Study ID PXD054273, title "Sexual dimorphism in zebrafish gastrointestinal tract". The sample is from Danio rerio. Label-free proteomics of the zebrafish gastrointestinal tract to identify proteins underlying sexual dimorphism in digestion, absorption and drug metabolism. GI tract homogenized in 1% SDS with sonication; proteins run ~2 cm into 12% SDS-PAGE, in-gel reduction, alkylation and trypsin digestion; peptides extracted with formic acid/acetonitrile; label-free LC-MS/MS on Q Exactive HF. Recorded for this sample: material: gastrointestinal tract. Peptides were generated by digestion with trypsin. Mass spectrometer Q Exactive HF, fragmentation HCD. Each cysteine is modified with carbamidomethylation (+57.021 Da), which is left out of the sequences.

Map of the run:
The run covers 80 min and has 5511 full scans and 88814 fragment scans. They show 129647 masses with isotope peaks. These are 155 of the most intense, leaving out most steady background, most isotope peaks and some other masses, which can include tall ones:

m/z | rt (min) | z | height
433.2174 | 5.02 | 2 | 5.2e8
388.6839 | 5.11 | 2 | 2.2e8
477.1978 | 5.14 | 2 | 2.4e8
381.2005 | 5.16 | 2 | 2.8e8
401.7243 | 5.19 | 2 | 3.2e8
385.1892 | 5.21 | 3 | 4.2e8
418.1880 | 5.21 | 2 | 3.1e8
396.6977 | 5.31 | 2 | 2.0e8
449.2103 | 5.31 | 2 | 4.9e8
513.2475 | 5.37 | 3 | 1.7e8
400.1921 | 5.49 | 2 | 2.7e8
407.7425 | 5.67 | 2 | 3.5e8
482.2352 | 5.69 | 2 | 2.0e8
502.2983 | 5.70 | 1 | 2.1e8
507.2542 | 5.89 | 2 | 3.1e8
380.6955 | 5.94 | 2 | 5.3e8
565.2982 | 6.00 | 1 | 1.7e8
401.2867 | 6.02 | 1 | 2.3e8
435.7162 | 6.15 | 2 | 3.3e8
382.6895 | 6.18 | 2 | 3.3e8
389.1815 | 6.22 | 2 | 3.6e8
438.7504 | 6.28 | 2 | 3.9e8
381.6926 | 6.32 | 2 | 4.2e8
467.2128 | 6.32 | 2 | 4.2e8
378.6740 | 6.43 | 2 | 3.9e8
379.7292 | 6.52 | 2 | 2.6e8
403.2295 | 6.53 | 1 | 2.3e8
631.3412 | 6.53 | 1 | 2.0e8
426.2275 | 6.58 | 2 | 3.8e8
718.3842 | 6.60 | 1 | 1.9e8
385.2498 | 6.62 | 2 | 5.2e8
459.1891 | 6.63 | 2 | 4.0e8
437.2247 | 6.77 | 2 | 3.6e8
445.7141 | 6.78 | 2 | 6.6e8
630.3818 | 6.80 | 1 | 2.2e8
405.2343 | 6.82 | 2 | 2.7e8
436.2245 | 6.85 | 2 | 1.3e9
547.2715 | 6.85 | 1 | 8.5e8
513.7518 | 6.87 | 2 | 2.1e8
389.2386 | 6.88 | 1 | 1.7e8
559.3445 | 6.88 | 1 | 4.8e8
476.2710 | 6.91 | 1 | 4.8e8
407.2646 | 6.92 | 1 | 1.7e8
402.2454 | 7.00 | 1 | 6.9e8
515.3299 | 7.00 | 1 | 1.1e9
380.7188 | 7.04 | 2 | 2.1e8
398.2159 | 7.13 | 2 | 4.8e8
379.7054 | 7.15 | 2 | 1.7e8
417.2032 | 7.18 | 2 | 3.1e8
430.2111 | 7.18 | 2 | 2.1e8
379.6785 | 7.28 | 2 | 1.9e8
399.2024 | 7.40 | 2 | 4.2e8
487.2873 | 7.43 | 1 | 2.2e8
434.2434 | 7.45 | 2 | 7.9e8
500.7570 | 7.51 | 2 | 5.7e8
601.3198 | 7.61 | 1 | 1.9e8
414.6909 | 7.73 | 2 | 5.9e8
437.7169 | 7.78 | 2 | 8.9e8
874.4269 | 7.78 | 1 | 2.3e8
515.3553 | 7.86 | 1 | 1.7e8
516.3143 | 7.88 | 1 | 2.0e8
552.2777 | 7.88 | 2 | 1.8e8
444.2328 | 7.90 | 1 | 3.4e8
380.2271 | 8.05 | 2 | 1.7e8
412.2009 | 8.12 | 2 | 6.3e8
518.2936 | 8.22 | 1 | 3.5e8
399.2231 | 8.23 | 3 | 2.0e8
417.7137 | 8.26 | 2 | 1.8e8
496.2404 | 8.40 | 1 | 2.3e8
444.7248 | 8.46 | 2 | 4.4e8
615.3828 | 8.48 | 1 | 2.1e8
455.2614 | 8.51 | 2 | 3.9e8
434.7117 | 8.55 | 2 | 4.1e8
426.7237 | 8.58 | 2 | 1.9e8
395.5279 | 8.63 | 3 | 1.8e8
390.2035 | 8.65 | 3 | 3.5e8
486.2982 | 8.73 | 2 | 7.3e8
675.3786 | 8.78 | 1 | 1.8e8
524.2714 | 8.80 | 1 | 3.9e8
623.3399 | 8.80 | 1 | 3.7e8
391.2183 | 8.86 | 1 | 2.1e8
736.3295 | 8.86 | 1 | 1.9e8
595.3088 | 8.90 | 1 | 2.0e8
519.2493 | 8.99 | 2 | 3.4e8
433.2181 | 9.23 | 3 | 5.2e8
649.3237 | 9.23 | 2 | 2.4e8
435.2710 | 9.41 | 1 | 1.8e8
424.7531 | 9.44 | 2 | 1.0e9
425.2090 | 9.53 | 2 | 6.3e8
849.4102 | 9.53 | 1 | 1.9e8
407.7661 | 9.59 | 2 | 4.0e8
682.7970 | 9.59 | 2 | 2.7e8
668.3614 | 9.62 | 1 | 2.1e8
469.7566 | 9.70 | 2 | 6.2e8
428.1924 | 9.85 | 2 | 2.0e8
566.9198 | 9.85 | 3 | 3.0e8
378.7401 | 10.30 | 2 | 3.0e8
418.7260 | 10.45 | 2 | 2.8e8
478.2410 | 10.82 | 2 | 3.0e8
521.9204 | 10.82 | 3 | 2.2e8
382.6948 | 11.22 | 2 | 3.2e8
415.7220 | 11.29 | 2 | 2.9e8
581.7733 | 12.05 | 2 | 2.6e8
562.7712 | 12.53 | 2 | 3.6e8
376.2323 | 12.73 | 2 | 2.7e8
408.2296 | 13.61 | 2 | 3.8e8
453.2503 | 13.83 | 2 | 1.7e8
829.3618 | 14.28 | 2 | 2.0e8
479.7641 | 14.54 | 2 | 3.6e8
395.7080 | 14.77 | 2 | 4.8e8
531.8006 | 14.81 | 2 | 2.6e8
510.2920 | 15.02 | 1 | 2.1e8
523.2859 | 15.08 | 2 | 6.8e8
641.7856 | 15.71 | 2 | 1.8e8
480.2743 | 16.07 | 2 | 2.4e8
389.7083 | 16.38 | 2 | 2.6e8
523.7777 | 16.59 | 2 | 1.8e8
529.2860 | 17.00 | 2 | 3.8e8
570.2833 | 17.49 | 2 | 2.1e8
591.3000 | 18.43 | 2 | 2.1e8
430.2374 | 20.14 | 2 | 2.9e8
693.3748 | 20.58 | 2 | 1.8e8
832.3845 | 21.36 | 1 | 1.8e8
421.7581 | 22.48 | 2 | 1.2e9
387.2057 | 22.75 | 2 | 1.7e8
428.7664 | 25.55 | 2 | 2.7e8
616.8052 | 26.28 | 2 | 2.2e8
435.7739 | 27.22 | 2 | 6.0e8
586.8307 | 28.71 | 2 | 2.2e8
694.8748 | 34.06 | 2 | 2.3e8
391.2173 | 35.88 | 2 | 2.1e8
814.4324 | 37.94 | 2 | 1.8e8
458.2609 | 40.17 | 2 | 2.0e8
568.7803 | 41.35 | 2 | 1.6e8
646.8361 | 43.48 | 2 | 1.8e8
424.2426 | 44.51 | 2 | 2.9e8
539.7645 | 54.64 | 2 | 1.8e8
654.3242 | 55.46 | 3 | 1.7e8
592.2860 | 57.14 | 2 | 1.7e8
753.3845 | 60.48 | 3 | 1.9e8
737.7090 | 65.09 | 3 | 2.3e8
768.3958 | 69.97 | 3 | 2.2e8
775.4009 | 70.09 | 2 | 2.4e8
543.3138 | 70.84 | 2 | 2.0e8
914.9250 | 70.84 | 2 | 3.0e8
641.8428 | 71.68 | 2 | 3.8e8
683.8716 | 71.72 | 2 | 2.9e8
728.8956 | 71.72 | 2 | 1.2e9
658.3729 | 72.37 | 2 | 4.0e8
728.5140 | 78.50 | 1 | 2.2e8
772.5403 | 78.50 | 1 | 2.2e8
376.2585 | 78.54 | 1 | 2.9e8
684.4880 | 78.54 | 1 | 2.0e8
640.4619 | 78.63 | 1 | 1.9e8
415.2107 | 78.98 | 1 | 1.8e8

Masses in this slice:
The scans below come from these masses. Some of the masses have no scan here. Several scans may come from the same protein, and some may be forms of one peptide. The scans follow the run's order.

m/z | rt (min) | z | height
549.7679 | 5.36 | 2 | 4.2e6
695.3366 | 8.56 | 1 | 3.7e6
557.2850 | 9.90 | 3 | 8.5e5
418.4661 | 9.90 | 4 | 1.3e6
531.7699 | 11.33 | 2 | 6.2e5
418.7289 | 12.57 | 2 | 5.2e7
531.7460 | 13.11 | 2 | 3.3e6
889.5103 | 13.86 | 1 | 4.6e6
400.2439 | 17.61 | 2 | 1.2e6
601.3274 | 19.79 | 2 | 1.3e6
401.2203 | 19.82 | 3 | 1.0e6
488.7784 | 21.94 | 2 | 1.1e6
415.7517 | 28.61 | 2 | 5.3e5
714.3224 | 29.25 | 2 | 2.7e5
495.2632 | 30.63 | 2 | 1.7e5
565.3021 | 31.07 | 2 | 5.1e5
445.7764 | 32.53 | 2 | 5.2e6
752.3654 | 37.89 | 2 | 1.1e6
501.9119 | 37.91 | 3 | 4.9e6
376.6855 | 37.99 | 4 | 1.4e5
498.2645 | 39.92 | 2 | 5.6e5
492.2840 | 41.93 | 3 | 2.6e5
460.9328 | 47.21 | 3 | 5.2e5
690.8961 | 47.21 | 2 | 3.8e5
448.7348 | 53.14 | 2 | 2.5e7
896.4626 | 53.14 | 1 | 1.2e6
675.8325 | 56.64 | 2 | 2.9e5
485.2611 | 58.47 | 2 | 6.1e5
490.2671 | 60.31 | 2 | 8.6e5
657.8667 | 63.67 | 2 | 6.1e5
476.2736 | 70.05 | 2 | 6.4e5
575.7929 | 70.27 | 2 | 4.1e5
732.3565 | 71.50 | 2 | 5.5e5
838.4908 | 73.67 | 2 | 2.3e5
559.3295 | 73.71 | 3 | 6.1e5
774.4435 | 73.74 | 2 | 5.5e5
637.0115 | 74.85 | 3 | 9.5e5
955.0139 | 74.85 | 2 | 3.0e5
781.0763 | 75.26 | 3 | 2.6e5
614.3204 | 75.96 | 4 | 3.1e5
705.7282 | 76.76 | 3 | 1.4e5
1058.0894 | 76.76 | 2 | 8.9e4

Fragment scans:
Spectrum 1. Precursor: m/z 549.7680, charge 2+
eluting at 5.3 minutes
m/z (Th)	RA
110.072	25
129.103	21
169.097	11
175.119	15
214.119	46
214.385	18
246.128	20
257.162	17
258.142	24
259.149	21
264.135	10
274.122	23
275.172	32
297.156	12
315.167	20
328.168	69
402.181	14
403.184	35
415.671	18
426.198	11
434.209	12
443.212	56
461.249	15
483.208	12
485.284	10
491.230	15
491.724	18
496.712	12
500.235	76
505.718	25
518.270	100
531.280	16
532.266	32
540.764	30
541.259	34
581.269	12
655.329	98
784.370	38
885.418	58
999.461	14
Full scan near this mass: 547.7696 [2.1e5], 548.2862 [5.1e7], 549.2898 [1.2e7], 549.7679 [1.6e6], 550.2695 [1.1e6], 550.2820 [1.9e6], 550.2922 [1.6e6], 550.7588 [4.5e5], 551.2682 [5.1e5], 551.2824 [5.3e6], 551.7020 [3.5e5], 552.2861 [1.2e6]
Putative IDs:
* VNTEHGGQTR (0.99)
From: Transmembrane protein 87A-like isoform X1 (wu:fc14d01, A0AB32T8B2)
Annotation: y1 175.119, y4 461.249, y5 518.270, y6 655.329, y6 2+ 328.168, y7 784.370, y8 885.418, y8 2+ 443.212, y9 999.461, y9 2+ 500.235, b2 214.119, b3 315.167, b5 581.269, y8-H2O 2+ 434.209, y9-H2O 2+ 491.230, y9-NH3 2+ 491.724, b3-H2O 297.156, b4-H2O 426.198, b8-H2O 2+ 403.184, precursor-H2O 2+ 540.764, precursor-NH3 2+ 541.259, imm. H 110.072

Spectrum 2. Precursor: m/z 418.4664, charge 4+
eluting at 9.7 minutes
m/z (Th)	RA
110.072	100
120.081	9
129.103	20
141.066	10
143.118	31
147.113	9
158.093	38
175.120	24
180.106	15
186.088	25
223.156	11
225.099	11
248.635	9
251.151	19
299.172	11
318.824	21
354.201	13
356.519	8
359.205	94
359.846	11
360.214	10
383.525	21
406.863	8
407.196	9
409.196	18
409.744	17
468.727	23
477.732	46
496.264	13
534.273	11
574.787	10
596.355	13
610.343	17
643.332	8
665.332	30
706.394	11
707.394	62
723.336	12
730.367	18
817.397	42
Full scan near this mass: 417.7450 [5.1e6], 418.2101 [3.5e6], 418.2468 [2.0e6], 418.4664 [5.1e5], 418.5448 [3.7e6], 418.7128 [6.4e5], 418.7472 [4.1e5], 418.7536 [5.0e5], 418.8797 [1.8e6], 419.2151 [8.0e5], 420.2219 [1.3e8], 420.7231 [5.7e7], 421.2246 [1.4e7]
Putative IDs: unidentified

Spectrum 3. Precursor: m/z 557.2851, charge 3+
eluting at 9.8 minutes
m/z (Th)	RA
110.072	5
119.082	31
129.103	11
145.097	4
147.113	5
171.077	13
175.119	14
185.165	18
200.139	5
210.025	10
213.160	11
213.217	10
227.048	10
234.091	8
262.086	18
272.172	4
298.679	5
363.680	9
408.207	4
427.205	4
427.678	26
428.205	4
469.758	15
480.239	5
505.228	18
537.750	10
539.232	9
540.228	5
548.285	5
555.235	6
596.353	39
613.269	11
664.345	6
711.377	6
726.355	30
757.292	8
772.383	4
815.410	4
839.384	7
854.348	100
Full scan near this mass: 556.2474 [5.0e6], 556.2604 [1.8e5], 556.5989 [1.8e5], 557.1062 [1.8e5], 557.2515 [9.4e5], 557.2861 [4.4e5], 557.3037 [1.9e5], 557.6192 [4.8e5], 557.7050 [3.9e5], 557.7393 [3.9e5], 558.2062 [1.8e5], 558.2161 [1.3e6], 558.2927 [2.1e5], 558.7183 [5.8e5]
Putative IDs:
* VNEHKVDHDPLNPR (0.90)
From: Cytochrome P450, family 2, subfamily P, polypeptide 9 (cyp2p9, Q5TZ85)
Annotation: y1 175.119, y2 272.172, y5 596.353, y5 2+ 298.679, y6 711.377, y11 2+ 664.345, b8 2+ 480.239, b9 2+ 537.750, imm. H 110.072

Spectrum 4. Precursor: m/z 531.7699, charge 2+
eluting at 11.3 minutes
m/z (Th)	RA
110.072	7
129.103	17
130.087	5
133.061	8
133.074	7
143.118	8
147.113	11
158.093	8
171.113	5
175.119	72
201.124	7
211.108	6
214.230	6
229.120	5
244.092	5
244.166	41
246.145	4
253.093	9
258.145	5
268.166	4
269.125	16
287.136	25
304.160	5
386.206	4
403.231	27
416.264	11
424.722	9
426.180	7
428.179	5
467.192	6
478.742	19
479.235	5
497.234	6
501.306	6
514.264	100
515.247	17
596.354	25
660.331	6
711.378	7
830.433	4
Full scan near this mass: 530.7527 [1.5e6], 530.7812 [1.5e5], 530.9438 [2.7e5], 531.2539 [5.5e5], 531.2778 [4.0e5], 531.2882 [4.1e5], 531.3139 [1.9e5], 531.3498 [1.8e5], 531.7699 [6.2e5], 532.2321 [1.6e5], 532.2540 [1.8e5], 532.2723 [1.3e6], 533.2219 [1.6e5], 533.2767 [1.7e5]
Against scan 3, the neutral mass is about 607.31 Da lighter. Recurring here: that scan's y1, y5 and y6.
Putative IDs:
* VDHDPLNPR (0.98)
From: Cytochrome P450, family 2, subfamily P, polypeptide 9 (cyp2p9, Q5TZ85)
Annotation: y1 175.119, y5 596.354, y6 711.378, y7 2+ 424.722, b4 467.192, y1-NH3 158.093, y7-H2O 830.433, imm. H 110.072

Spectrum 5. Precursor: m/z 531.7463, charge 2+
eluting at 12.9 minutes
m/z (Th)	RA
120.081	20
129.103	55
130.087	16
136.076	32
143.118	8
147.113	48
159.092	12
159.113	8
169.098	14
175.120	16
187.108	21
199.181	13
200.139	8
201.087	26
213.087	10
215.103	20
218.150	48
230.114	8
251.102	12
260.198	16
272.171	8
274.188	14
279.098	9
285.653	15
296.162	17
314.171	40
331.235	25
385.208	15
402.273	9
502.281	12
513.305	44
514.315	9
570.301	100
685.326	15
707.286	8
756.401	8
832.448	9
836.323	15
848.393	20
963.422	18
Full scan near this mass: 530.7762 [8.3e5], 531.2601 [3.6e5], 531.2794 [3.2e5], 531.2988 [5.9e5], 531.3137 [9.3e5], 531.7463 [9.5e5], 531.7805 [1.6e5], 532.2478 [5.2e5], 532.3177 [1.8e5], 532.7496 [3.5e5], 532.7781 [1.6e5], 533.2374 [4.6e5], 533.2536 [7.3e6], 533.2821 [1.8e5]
Putative IDs:
* VDYDPSNPR (0.99)
From: a variant or close relative of Cytochrome P450, family 2, subfamily P, polypeptide 9 (cyp2p9, Q5TZ85)
Annotation: y1 175.120, y2 272.171, y5 570.301, y5 2+ 285.653, y6 685.326, y7 848.393, y8 963.422, b2 215.103, a2 187.108, imm. Y 136.076

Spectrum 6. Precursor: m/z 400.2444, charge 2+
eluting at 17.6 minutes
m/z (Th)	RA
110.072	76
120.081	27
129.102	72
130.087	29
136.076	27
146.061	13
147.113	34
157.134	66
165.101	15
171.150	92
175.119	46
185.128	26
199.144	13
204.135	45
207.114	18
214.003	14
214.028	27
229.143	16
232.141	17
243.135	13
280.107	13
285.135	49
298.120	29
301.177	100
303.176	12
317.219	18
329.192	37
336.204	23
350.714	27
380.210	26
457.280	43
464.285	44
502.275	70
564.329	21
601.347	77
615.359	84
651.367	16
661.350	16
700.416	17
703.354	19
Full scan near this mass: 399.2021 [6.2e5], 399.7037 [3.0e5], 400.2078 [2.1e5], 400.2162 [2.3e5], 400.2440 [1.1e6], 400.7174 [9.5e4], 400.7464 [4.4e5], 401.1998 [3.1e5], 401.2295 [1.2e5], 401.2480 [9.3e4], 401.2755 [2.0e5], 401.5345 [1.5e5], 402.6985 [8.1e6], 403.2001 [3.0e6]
Putative IDs:
* VVHFLGK (0.99)
From: glycogenin glucosyltransferase (gyg1a, Q803Q1)
Annotation: y1 147.113, y2 204.135, y3 317.219, y4 464.285, y5 601.347, y5 2+ 301.177, y6 700.416, y6 2+ 350.714, b2 199.144, b3 336.204, y1-H2O 129.102, y1-NH3 130.087, a2 171.150, int(HF) 285.135, imm. H 110.072, imm. F 120.081

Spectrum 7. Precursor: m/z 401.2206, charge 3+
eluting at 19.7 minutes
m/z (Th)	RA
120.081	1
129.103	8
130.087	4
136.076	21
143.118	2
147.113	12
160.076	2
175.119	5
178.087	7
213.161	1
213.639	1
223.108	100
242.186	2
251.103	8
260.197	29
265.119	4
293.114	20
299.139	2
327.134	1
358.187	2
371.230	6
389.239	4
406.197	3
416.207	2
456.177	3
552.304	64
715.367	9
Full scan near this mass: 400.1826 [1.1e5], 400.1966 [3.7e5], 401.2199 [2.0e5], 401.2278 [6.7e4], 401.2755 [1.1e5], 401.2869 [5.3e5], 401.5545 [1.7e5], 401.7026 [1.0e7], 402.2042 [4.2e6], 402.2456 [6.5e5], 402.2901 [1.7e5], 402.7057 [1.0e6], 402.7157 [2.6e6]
Putative IDs:
* TFFRPYELK with an M+1 precursor (0.85)
Annotation: y1 147.113, y2 260.197, y3 389.239, y4 552.304, y1-H2O 129.103, y1-NH3 130.087, y2-H2O 242.186, y3-H2O 371.230, int(YE-CO) 265.119, int(YE) 293.114, int(YEL) 406.197, imm. F 120.081, imm. Y 136.076

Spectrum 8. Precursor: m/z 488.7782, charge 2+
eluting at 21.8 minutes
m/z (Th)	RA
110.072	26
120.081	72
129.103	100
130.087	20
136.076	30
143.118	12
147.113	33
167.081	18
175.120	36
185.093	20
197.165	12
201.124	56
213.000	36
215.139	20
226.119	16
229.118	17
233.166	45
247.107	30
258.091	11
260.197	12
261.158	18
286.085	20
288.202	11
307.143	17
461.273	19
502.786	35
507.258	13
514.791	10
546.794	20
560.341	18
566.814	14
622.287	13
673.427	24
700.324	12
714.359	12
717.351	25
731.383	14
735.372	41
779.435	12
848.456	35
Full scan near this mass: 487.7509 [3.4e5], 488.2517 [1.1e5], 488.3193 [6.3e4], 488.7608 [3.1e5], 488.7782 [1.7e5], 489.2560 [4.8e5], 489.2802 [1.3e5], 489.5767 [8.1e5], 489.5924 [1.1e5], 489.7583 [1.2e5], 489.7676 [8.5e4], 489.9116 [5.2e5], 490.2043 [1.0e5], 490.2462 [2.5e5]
Putative IDs:
* KLLDSLCK (0.99)
From: Transmembrane protein 135 (tmem135, A4QN71)
Annotation: y1 147.113, y2 307.143, y4 507.258, y5 622.287, y6 735.372, y7 848.456, y1-H2O 129.103, y1-NH3 130.087

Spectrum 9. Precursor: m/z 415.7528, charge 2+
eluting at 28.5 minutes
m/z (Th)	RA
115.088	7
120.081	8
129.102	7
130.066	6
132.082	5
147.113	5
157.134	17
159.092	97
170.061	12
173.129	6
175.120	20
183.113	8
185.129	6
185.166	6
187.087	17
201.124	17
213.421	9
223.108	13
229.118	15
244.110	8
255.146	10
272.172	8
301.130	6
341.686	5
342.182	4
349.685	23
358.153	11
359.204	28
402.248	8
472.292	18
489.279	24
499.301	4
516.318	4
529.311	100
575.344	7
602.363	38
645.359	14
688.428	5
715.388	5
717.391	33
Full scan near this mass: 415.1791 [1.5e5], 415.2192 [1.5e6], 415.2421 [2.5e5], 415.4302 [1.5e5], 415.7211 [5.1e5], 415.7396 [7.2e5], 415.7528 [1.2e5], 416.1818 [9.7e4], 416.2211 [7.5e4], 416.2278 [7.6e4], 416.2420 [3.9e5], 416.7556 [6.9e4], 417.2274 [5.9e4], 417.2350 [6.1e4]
Putative IDs:
* ALALIDSK (0.35)
* AAIDIISK (0.20)
Another sequence also explains some of the peaks.
From: Vinculin (vclb, A0A0S2I7K2), if the peptide is right
Annotation, taking the likeliest candidate: y1 147.113, y5 575.344, b2 185.129, y1-H2O 129.102, a2 157.134

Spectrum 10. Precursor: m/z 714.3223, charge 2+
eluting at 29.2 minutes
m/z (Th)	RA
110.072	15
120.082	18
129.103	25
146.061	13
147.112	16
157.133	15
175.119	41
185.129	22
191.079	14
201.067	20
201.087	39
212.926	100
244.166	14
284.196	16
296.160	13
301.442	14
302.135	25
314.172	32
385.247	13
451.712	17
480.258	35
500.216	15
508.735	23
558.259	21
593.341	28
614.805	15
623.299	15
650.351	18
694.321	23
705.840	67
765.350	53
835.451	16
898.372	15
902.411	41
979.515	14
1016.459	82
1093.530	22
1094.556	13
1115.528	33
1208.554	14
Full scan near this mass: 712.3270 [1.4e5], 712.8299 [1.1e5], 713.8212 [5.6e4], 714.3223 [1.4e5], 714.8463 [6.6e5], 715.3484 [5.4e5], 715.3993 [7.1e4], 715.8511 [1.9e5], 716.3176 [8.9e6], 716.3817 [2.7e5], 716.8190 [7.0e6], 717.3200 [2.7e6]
Putative IDs: no reliable match
Part of the spectrum fits: EALVNHAEAFGDR/2 at m/z 714.85, with y1 175.119, b2 201.087, b3 314.172, y7 765.350, y8 902.411, y9 1016.459, y10 1115.528

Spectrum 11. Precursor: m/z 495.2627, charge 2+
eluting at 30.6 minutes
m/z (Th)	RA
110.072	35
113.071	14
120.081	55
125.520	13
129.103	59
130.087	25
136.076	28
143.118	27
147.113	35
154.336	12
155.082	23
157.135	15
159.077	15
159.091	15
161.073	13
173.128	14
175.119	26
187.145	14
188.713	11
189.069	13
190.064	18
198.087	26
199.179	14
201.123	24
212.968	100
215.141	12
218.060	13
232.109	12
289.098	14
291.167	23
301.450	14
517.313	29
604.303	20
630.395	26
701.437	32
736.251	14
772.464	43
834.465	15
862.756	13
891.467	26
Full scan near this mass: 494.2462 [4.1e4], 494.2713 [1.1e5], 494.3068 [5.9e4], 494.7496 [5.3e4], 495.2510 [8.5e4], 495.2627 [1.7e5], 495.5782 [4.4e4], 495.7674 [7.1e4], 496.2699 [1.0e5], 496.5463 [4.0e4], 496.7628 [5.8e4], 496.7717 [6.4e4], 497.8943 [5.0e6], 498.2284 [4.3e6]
Putative IDs:
* GCAALASALR (0.85)
From: Uncharacterized protein isoform X1 (LOC559196, A0AB32TXA9)
Annotation: y1 175.119, y5 517.313, y6 630.395, y7 701.437, y8 772.464, b2 218.060, b3 289.098, a2 190.064

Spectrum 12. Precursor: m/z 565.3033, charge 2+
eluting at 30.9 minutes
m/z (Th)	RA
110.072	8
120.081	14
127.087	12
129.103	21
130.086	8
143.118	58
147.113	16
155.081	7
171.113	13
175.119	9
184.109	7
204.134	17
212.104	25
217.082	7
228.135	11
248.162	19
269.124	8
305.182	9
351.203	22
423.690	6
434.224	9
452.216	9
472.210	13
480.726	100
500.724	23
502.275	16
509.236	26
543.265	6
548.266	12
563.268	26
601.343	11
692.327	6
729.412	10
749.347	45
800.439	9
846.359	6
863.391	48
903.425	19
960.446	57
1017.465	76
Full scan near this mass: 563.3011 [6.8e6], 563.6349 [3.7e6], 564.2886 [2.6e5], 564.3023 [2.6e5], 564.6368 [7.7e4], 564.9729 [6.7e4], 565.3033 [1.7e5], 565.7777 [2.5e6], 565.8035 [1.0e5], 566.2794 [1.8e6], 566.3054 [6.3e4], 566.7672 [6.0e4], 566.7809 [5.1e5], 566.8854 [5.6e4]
Putative IDs:
* TDLAQVAGAAGR (0.90)
From: Eukaryotic translation initiation factor 3 subunit F (eif3f, A0A8M1NXK7)
Annotation: y1 175.119, y6 502.275, y7 601.343, y9 800.439, b2 217.082

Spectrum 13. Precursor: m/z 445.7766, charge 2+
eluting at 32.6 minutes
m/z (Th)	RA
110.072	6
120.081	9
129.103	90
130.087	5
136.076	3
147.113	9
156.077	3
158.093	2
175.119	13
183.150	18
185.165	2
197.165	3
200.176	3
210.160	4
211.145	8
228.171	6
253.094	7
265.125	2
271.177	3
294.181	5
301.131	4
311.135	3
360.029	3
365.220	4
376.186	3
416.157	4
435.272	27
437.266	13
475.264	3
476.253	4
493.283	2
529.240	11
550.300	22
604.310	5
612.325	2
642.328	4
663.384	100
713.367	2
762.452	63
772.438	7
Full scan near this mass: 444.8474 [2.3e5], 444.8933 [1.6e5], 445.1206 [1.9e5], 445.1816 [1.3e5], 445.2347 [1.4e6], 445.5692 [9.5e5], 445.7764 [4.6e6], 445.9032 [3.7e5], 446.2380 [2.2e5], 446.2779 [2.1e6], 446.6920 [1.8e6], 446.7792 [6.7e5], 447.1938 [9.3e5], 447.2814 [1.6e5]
Putative IDs:
* KVIDFIR (0.99)
From: Cytochrome P450, family 2, subfamily P, polypeptide 9 (cyp2p9, Q5TZ85)
Annotation: y1 175.119, y3 435.272, y4 550.300, y5 663.384, y6 762.452, b2 228.171, y1-NH3 158.093, y2-NH3 271.177, b2-H2O 210.160, b2-NH3 211.145, a2 200.176, precursor-NH3 2+ 437.266, int(IDF) 376.186, imm. F 120.081

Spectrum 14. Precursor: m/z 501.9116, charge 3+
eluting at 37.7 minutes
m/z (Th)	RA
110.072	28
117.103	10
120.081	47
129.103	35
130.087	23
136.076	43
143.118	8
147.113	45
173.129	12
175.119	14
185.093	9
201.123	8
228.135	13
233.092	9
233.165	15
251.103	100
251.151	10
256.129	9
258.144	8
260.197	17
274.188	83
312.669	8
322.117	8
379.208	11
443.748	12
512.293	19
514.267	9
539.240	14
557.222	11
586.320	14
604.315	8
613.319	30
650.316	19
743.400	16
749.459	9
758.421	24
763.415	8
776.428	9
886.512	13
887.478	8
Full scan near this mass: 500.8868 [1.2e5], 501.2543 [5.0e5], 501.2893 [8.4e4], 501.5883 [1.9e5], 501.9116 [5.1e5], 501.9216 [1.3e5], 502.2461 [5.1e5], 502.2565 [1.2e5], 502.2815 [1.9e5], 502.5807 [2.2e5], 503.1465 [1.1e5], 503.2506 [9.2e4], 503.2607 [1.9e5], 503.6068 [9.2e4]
Putative IDs:
* DYSDHHFQTLLK (0.99)
From: Cytochrome P450, family 2, subfamily P, polypeptide 9 (cyp2p9, Q5TZ85)
Annotation: y1 147.113, y2 260.197, y6 749.459, y7 886.512, y8 2+ 512.293, y10 2+ 613.319, y1-H2O 129.103, y1-NH3 130.087, y10-H2O 2+ 604.315, b9-H2O 2+ 557.222, a2 251.103, imm. H 110.072, imm. F 120.081, imm. Y 136.076

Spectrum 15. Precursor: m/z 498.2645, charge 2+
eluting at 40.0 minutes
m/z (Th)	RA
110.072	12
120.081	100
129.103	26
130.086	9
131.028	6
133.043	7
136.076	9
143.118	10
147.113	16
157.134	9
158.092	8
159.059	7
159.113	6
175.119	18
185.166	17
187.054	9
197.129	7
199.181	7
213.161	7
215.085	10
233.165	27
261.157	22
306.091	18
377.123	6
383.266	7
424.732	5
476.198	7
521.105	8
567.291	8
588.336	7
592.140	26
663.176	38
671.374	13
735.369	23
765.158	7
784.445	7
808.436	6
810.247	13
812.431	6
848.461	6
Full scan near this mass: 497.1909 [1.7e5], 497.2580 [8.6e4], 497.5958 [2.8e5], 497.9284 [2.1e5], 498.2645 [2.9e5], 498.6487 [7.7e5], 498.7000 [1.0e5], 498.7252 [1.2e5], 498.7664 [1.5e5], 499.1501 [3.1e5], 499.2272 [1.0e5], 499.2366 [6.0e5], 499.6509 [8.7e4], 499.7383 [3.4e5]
Putative IDs:
* FLM(ox)DLVNK (0.99)
From: Eukaryotic translation initiation factor 3 subunit F (eif3f, A0A8M1NXK7)
Annotation: y1 147.113, y5 588.336, y7 848.461, y7 2+ 424.732, b2 261.157, b6 735.369, y1-H2O 129.103, y1-NH3 130.086, y6-CH4SO 671.374, a2 233.165, imm. F 120.081

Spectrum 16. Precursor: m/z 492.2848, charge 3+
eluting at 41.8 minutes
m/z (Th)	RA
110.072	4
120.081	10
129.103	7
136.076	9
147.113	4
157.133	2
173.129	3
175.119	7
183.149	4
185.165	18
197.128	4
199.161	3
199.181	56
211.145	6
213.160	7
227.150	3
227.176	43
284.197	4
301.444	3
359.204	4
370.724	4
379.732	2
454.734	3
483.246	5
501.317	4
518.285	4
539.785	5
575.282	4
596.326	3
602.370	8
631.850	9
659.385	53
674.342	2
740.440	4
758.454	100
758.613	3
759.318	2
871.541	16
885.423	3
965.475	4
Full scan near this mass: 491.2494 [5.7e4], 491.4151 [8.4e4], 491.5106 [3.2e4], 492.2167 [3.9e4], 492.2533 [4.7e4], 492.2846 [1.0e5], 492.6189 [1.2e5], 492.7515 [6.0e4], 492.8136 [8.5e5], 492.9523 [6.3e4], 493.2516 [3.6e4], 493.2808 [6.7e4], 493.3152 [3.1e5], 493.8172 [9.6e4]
Putative IDs:
* LVALIGPHVSEPSR (0.99)
From: glycogenin glucosyltransferase (gyg1a, Q803Q1)
Annotation: y1 175.119, y3 359.204, y5 575.282, y6 674.342, y8 2+ 454.734, y9 965.475, y9 2+ 483.246, y10 2+ 539.785, y11 2+ 596.326, y12 2+ 631.850, b2 213.160, b3 284.197, a2 185.165, imm. H 110.072

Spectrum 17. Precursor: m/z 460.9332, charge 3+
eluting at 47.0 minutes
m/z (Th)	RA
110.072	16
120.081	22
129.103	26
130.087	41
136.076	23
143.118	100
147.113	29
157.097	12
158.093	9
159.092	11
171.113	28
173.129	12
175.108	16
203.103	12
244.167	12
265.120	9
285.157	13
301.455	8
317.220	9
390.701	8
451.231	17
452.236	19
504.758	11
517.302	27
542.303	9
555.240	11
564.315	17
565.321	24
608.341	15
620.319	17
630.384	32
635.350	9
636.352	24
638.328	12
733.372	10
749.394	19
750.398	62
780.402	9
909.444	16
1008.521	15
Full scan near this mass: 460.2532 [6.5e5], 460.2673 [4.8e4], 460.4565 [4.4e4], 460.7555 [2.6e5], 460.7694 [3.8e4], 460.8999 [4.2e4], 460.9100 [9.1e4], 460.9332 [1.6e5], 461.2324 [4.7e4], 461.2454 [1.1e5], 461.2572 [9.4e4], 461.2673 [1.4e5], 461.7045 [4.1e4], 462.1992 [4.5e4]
Putative IDs:
* THNATLILAEGLK (0.90)
From: Glycine dehydrogenase (Decarboxylating), mitochondrial isoform X1 (gldc, A0AC58JHF1)
Annotation: y1 147.113, y3 317.220, y5 517.302, y6 630.384, b6 638.328, y1-H2O 129.103, y1-NH3 130.087, b6-H2O 620.319, imm. H 110.072

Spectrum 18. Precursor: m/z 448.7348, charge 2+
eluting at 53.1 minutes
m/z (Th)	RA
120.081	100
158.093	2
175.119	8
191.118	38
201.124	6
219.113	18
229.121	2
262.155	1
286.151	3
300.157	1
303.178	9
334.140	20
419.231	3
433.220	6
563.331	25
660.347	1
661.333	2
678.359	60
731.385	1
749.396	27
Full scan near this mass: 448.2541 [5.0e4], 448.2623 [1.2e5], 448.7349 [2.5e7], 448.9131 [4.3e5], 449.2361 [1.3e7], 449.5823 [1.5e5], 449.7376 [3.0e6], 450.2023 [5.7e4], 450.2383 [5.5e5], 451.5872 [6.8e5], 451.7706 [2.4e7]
Putative IDs:
* FADIFGAR (0.99)
From: Solute carrier family 22 member 18 isoform X1 (slc67a1, A0AC58FZ45)
Annotation: y1 175.119, y3 303.178, y5 563.331, y6 678.359, y7 749.396, b2 219.113, b3 334.140, y1-NH3 158.093, y3-NH3 286.151, y4-NH3 433.220, y6-H2O 660.347, y6-NH3 661.333, y7-H2O 731.385, a2 191.118, int(ADI) 300.157, imm. F 120.081

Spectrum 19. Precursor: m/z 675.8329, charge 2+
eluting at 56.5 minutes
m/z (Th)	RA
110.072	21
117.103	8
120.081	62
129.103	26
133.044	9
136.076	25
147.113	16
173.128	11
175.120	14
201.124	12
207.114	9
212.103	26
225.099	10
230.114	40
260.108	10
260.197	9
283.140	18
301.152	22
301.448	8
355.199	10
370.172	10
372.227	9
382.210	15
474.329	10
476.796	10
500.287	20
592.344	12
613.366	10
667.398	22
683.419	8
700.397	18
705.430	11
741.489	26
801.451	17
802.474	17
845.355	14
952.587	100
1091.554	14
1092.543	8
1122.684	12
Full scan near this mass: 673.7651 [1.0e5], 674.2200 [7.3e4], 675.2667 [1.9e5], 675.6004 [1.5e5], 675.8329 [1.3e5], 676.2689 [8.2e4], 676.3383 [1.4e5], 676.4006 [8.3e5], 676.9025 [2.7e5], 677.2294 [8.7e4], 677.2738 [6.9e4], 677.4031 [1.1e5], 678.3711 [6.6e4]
Putative IDs:
* VCCEGMLIQLK (0.90)
From: PAT complex subunit CCDC47 (ccdc47, Q66I12)
Annotation: y1 147.113, y2 260.197, y7 802.474, y9 1091.554, b2 260.108, y1-H2O 129.103, imm. C(cam) 133.044
Probably co-isolated: QTAVPNPAVLITK/2 at m/z 676.40, with b2 230.114, b3 301.152, y4 474.329, y7 741.489, y9 952.587, y11 1122.684

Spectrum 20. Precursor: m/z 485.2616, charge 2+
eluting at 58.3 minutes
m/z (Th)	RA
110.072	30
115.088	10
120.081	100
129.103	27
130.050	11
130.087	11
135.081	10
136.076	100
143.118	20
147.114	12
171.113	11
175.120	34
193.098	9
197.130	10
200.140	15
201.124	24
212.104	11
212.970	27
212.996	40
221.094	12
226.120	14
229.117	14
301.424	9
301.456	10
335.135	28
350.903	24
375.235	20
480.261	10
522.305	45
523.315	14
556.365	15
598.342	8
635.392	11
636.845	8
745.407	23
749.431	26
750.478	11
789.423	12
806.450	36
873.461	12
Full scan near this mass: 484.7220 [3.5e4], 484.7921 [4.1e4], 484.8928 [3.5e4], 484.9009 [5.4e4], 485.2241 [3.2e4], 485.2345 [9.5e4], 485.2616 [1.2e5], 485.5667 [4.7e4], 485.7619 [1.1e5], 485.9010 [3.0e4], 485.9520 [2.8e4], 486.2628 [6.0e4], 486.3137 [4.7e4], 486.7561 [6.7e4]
Putative IDs:
* YGNIFSLR (0.99)
From: Cytochrome P450, family 2, subfamily P, polypeptide 9 (cyp2p9, Q5TZ85)
Annotation: y1 175.120, y3 375.235, y4 522.305, y5 635.392, y6 749.431, y7 806.450, b2 221.094, b3 335.135, y7-NH3 789.423, a2 193.098, int(SL) 201.124, imm. F 120.081, imm. Y 136.076

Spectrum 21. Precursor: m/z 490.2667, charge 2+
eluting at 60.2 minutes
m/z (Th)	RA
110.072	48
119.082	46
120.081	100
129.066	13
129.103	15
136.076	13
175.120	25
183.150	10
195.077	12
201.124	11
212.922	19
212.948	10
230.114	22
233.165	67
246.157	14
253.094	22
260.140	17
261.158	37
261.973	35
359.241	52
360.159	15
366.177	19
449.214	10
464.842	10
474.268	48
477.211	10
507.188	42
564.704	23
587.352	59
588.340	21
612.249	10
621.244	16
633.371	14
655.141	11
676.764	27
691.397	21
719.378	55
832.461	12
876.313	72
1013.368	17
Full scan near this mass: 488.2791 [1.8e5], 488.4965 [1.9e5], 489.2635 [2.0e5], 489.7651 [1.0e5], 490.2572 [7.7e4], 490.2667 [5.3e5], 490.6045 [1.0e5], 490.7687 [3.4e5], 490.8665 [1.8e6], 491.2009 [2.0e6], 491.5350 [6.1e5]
Compared with scan 15, this peptide measures about 16.00 Da lighter. The peaks in common include scan 15's b2 and y5. Moved by the same mass: that scan's b6 to 719.378, y7 to 832.461.
Putative IDs:
* FLMDLVNK (0.99)
From: Eukaryotic translation initiation factor 3 subunit F (eif3f, A0A8M1NXK7)
Annotation: y5 588.340, y7 832.461, b2 261.158, b6 719.378, y1-H2O 129.103, a2 233.165, int(LMD) 360.159, imm. F 120.081

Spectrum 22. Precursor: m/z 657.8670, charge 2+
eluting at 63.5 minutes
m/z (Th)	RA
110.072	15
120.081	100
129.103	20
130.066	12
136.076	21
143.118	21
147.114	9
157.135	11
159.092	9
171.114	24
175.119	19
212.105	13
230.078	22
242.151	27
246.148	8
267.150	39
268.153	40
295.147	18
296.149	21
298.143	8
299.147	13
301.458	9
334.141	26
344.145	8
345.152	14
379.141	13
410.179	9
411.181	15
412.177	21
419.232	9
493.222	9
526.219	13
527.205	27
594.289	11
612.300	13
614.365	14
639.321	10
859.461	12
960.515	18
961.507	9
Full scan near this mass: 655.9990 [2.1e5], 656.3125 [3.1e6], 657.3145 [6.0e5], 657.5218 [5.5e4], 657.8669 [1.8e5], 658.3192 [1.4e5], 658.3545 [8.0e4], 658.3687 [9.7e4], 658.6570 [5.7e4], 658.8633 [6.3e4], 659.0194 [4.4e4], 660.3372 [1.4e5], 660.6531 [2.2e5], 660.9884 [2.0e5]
Putative IDs:
* GLAITDEILQNK (0.90)
From: polynucleotide adenylyltransferase (papola, A0A8M2B770)
Annotation: y1 147.114, y7 859.461, b2 171.114, b3 242.151, y1-H2O 129.103, a2 143.118

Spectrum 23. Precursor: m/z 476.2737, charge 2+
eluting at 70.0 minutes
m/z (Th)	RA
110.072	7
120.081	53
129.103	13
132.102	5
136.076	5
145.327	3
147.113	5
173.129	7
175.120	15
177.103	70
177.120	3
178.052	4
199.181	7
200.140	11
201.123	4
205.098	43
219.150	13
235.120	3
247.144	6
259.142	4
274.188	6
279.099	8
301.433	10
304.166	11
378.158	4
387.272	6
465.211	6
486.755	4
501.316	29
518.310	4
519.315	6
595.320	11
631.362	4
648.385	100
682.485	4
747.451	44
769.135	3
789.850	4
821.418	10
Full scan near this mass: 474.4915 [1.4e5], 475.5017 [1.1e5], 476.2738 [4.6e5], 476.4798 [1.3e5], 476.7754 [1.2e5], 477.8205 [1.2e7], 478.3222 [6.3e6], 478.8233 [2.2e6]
Putative IDs:
* GFVFNLVR (0.99)
From: Dedicator of cytokinesis protein 7 isoform X1 (dock6, A0AB32TJM6)
Annotation: y1 175.120, y2 274.188, y3 387.272, y4 501.316, y5 648.385, y6 747.451, b2 205.098, b3 304.166, y5-NH3 631.362, a2 177.103, int(FV-CO) 219.150, int(FV) 247.144, imm. F 120.081

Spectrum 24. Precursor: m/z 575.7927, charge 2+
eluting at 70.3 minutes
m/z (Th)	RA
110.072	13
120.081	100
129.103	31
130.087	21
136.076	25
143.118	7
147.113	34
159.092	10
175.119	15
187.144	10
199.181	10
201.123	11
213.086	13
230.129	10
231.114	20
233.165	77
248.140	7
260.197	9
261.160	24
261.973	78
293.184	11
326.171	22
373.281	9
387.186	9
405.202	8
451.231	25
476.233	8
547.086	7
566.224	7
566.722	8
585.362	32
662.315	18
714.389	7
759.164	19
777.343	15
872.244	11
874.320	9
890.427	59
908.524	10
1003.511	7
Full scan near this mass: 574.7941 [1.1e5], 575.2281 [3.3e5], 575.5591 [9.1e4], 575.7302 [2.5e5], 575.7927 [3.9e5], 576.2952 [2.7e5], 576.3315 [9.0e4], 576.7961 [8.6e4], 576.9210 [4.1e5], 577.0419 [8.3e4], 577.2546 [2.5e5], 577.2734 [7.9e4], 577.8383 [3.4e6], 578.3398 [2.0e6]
Putative IDs:
* FILDWAEEK (0.99)
From: Uncharacterized protein isoform X1 (LOC559196, A0AB32TXA9)
Annotation: y1 147.113, y3 405.202, y4 476.233, y5 662.315, y6 777.343, y7 890.427, y8 1003.511, b2 261.160, y1-H2O 129.103, y1-NH3 130.087, y3-H2O 387.186, a2 233.165, imm. F 120.081, imm. W 159.092

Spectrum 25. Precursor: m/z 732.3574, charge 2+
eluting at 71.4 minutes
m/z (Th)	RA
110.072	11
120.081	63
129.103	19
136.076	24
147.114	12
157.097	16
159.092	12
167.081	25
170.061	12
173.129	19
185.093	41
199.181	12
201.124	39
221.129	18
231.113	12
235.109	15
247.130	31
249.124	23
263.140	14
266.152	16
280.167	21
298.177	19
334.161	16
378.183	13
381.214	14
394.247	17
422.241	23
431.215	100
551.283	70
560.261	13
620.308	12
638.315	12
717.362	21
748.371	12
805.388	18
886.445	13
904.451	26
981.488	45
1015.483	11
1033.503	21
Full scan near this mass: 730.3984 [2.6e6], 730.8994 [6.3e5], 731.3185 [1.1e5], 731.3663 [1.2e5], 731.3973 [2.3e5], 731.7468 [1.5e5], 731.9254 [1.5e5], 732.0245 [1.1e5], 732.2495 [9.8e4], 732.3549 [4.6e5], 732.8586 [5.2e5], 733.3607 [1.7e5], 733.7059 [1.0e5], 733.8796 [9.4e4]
Putative IDs:
* FTFSPPAGVEPSLD (0.99)
From: Cytochrome P450, family 2, subfamily P, polypeptide 9 (cyp2p9, Q5TZ85)
Annotation: y2 247.130, y3 334.161, y4 431.215, y5 560.261, y10 981.488, b2 249.124, b7 748.371, b8 805.388, b9 904.451, b10 1033.503, b2-H2O 231.113, b3-H2O 378.183, b9-H2O 886.445, b10-H2O 1015.483, a2 221.129, int(GV-CO) 129.103, int(GV) 157.097, int(SP-H2O) 167.081, int(SL-CO) 173.129, int(SP) 185.093, int(SL) 201.124, int(FS) 235.109, int(PPA) 266.152, int(PSL-H2O) 280.167, int(PSL) 298.177, int(PPAGV) 422.241, int(PPAGVE) 551.283, imm. F 120.081

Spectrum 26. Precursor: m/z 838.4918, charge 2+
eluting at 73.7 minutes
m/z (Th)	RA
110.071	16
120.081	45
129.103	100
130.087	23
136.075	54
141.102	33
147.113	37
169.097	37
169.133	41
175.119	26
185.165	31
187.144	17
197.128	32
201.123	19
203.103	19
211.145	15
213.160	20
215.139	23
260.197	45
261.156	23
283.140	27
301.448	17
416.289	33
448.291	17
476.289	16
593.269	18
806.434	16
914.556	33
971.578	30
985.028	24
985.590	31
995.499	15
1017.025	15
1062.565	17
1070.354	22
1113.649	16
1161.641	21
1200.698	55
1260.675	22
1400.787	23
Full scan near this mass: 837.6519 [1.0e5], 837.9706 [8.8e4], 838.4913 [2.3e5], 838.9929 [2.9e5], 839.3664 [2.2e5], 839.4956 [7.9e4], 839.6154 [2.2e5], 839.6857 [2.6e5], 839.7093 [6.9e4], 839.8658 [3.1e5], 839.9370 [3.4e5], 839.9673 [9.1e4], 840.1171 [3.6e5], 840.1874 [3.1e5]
Putative IDs:
* KFSISQATAQVVGVLK (0.99)
From: F-actin-capping protein subunit alpha (capza1a, Q7ZUR4)
Annotation: y1 147.113, y2 260.197, y4 416.289, y9 914.556, y10 985.590, y11 1113.649, y12 1200.698, y14 1400.787, b4 476.289, b10 1062.565, b11 1161.641, b12 1260.675, y1-H2O 129.103, y1-NH3 130.087, a4 448.291, imm. F 120.081

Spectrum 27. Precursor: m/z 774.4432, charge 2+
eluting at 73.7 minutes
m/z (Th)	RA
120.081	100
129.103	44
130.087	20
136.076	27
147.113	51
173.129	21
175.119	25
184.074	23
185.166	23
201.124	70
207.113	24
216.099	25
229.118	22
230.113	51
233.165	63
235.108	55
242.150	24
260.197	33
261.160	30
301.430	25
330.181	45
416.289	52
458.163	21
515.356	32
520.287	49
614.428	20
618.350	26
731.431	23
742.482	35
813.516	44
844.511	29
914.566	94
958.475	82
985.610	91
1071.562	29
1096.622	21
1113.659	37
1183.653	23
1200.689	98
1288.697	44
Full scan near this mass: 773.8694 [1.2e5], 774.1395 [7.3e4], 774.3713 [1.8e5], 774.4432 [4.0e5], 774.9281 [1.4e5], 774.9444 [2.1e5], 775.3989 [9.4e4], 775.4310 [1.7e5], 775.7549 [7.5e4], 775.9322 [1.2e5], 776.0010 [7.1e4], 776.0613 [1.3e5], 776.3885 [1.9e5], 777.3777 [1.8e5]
Compared with scan 26, the neutral mass is about 128.10 Da lighter. Recurring here: scan 26's y1, y2, y4, y9, y10, y11 and y12.
Putative IDs:
* FSISQATAQVVGVLK (0.99)
From: F-actin-capping protein subunit alpha (capza1a, Q7ZUR4)
Annotation: y1 147.113, y2 260.197, y4 416.289, y5 515.356, y6 614.428, y7 742.482, y8 813.516, y9 914.566, y10 985.610, y11 1113.659, y12 1200.689, b2 235.108, b13 1288.697, y1-H2O 129.103, y1-NH3 130.087, y11-NH3 1096.622, y12-NH3 1183.653, b3-H2O 330.181, a2 207.113, int(SI-CO) 173.129, int(SI) 201.124, int(SQ) 216.099, imm. F 120.081

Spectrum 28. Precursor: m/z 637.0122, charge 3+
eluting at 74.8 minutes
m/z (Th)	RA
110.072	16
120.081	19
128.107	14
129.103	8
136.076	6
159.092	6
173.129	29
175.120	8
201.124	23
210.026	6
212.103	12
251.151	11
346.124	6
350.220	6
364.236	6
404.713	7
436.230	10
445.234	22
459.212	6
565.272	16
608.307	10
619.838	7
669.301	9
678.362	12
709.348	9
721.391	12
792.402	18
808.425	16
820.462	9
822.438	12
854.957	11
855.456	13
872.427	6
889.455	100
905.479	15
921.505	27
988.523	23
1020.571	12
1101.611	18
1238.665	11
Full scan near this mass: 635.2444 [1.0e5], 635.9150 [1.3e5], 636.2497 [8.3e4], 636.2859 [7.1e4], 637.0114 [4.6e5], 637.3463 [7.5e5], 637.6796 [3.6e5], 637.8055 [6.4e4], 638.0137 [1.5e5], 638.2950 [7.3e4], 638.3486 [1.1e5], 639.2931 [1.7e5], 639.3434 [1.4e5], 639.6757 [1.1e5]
Putative IDs:
* VTDEILHLVPNIENFR (0.99)
From: polynucleotide adenylyltransferase (papola, A0A8M2B770)
Annotation: y1 175.120, y3 436.230, y4 565.272, y5 678.362, y6 792.402, y7 889.455, y7 2+ 445.234, y8 988.523, y9 1101.611, y10 1238.665, y10 2+ 619.838, y14 2+ 854.957, y15 2+ 905.479, b2 201.124, b7 808.425, b7 2+ 404.713, b8 921.505, b9 1020.571, y7-NH3 872.427, a2 173.129, int(PN) 212.103, int(LH) 251.151, int(TDE) 346.124, int(HLV) 350.220, int(ILH) 364.236, int(TDEI) 459.212, imm. H 110.072, imm. F 120.081, y14 2+ isotope 855.456

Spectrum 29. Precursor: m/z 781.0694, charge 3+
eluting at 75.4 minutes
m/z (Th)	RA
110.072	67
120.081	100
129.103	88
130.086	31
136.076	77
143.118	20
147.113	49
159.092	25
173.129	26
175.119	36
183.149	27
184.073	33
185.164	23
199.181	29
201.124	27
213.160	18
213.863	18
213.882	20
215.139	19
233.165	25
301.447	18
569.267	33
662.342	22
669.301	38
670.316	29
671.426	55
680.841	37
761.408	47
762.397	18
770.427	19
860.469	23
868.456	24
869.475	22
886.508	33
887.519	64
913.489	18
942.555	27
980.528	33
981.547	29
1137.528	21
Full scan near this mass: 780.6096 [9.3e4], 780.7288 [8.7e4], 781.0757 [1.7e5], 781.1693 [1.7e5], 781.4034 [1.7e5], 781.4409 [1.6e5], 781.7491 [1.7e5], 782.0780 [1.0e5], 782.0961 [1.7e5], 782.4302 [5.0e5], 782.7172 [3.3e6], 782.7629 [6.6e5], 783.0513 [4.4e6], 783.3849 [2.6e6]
Putative IDs:
* LPAVFMHALPGAQ(deam)M(ox)VVADLSEK (0.25)
* LPAVFMHALPGAQM(ox)VVADLSEK with an M+1 precursor (0.20)
* LPAVFMHALP(ox)GAQMVVADLSEK with an M+1 precursor (0.10)
* YDLAAHHSELMSVSQGAIAALR with an M+1 precursor (0.10)
From: Solute carrier family 22 member 18 isoform X1 (slc67a1, A0AC58FZ45), if the peptide is right
Annotation, taking the likeliest candidate: y1 147.113, y6 662.342, y7 761.408, y8 860.469, b9 980.528, y1-H2O 129.103, y1-NH3 130.086, a2 183.149, imm. H 110.072, imm. F 120.081

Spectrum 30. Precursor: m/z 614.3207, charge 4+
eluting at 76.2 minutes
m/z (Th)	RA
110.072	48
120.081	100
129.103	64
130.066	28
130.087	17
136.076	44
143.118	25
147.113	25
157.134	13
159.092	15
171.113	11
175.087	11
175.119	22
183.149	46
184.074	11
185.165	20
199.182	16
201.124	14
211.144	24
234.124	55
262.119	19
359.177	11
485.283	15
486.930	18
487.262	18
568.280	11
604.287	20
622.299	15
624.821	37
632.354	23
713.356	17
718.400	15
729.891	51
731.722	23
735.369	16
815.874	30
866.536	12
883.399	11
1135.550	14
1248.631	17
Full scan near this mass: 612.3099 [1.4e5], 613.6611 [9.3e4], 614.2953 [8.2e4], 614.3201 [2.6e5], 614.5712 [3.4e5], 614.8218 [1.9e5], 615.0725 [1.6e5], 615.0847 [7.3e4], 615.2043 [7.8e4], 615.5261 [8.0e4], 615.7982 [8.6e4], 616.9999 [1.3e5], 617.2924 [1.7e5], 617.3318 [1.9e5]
Putative IDs:
* NFPPGPWSLPIIGDLHHIDNSK (0.90)
From: Cytochrome P450, family 2, subfamily P, polypeptide 9 (cyp2p9, Q5TZ85)
Annotation: y1 147.113, y6 713.356, y10 1135.550, y10 2+ 568.280, y11 1248.631, y11 2+ 624.821, y13 2+ 729.891, y13 3+ 486.930, y20 3+ 731.722, b2 262.119, y1-H2O 129.103, y1-NH3 130.087, a2 234.124, int(IG-CO) 143.118, int(IG) 171.113, int(LP-CO) 183.149, int(SL) 201.124, int(LP) 211.144, int(PPGPWS) 622.299, imm. H 110.072, imm. F 120.081, imm. W 159.092, y13 3+ isotope 487.262

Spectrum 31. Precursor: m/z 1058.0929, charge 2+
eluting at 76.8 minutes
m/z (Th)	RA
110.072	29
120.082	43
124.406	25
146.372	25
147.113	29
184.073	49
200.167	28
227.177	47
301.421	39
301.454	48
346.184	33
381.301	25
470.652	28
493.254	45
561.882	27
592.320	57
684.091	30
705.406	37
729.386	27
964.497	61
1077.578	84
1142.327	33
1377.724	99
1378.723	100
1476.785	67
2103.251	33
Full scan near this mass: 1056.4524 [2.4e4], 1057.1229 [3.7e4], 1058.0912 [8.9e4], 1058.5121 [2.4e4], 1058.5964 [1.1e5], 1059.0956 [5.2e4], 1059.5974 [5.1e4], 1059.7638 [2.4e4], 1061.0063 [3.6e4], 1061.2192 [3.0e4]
Putative IDs:
* LLLNNAVSNVICVLVFGNR (0.99)
From: Cytochrome P450, family 2, subfamily P, polypeptide 9 (cyp2p9, Q5TZ85)
Annotation: y3 346.184, y4 493.254, y5 592.320, y6 705.406, y8 964.497, y9 1077.578, y12 1377.724, y13 1476.785, b2 227.177, imm. F 120.082, y12 isotope 1378.723

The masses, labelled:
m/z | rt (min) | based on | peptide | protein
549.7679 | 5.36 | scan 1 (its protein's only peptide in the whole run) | VNTEHGGQTR | wu:fc14d01 (rests on one peptide)
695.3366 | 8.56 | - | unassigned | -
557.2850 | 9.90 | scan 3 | VNEHKVDHDPLNPR | cyp2p9
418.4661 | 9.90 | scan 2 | unassigned | -
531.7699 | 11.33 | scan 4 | VDHDPLNPR | cyp2p9
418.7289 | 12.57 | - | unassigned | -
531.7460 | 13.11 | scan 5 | VDYDPSNPR | a variant or close relative of cyp2p9
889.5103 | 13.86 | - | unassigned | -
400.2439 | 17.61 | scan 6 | VVHFLGK | gyg1a
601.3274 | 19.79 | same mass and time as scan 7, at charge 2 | TFFRPYELK with an M+1 precursor | -
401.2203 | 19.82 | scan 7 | TFFRPYELK with an M+1 precursor | -
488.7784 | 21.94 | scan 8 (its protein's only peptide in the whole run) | KLLDSLCK | tmem135 (rests on one peptide)
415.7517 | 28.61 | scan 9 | ALALIDSK (only a guess) | vclb, if the peptide is right
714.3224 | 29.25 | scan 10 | unassigned | -
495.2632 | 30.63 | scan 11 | GCAALASALR | Uncharacterized protein isoform X1 (A0AB32TXA9)
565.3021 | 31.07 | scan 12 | TDLAQVAGAAGR | eif3f
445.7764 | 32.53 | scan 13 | KVIDFIR | cyp2p9
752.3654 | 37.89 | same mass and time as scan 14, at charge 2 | DYSDHHFQTLLK | cyp2p9
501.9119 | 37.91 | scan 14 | DYSDHHFQTLLK | cyp2p9
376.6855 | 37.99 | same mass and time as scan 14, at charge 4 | DYSDHHFQTLLK | cyp2p9
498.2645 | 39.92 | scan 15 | FLM(ox)DLVNK | eif3f
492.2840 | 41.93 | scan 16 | LVALIGPHVSEPSR | gyg1a
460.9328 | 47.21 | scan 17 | THNATLILAEGLK | gldc
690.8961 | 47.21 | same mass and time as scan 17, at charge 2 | THNATLILAEGLK | gldc
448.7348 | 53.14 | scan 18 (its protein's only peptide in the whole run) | FADIFGAR | slc67a1 (rests on one peptide)
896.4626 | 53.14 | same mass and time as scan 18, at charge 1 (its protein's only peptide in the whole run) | FADIFGAR | slc67a1 (rests on one peptide)
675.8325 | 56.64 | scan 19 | VCCEGMLIQLK | ccdc47
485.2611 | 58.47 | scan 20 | YGNIFSLR | cyp2p9
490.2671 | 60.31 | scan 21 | FLMDLVNK | eif3f
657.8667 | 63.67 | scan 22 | GLAITDEILQNK | papola
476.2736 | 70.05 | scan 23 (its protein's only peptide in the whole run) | GFVFNLVR | dock6 (rests on one peptide)
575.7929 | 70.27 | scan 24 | FILDWAEEK | Uncharacterized protein isoform X1 (A0AB32TXA9)
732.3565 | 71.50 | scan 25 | FTFSPPAGVEPSLD | cyp2p9
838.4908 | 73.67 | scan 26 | KFSISQATAQVVGVLK | capza1a
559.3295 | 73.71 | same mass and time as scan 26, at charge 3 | KFSISQATAQVVGVLK | capza1a
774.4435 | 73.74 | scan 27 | FSISQATAQVVGVLK | capza1a
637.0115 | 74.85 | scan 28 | VTDEILHLVPNIENFR | papola
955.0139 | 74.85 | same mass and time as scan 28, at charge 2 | VTDEILHLVPNIENFR | papola
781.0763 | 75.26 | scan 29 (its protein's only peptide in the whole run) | LPAVFMHALPGAQ(deam)M(ox)VVADLSEK (only a guess) | slc67a1, if the peptide is right (rests on one peptide)
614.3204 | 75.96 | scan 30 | NFPPGPWSLPIIGDLHHIDNSK | cyp2p9
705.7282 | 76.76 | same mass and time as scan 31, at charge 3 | LLLNNAVSNVICVLVFGNR | cyp2p9
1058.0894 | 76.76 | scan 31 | LLLNNAVSNVICVLVFGNR | cyp2p9

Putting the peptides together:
- Scans 3, 4, 5, 13, 14, 20, 25, 30 and 31: 9 peptides of Cytochrome P450, family 2, subfamily P, polypeptide 9 (cyp2p9, Q5TZ85) or of its close relatives.
- Scans 6 and 16: 2 peptides of glycogenin glucosyltransferase (gyg1a, Q803Q1). These scans cover residues 35-48 and 210-216 of its 329 residues.
- Scans 11 and 24: 2 peptides of Uncharacterized protein isoform X1 (LOC559196, A0AB32TXA9). These scans cover residues 441-449 and 1118-1127 of its 1401 residues.
- Scans 12, 15 and 21: 2 peptides of Eukaryotic translation initiation factor 3 subunit F (eif3f, A0A8M1NXK7). These scans cover residues 183-194 and 223-230 of its 273 residues.
- Scans 22 and 28: 2 peptides of polynucleotide adenylyltransferase (papola, A0A8M2B770). These scans cover residues 205-220 and 343-354 of its 724 residues.
- Scans 26 and 27: 2 peptides of F-actin-capping protein subunit alpha (capza1a, Q7ZUR4). These scans cover residues 178-193 of its 286 residues.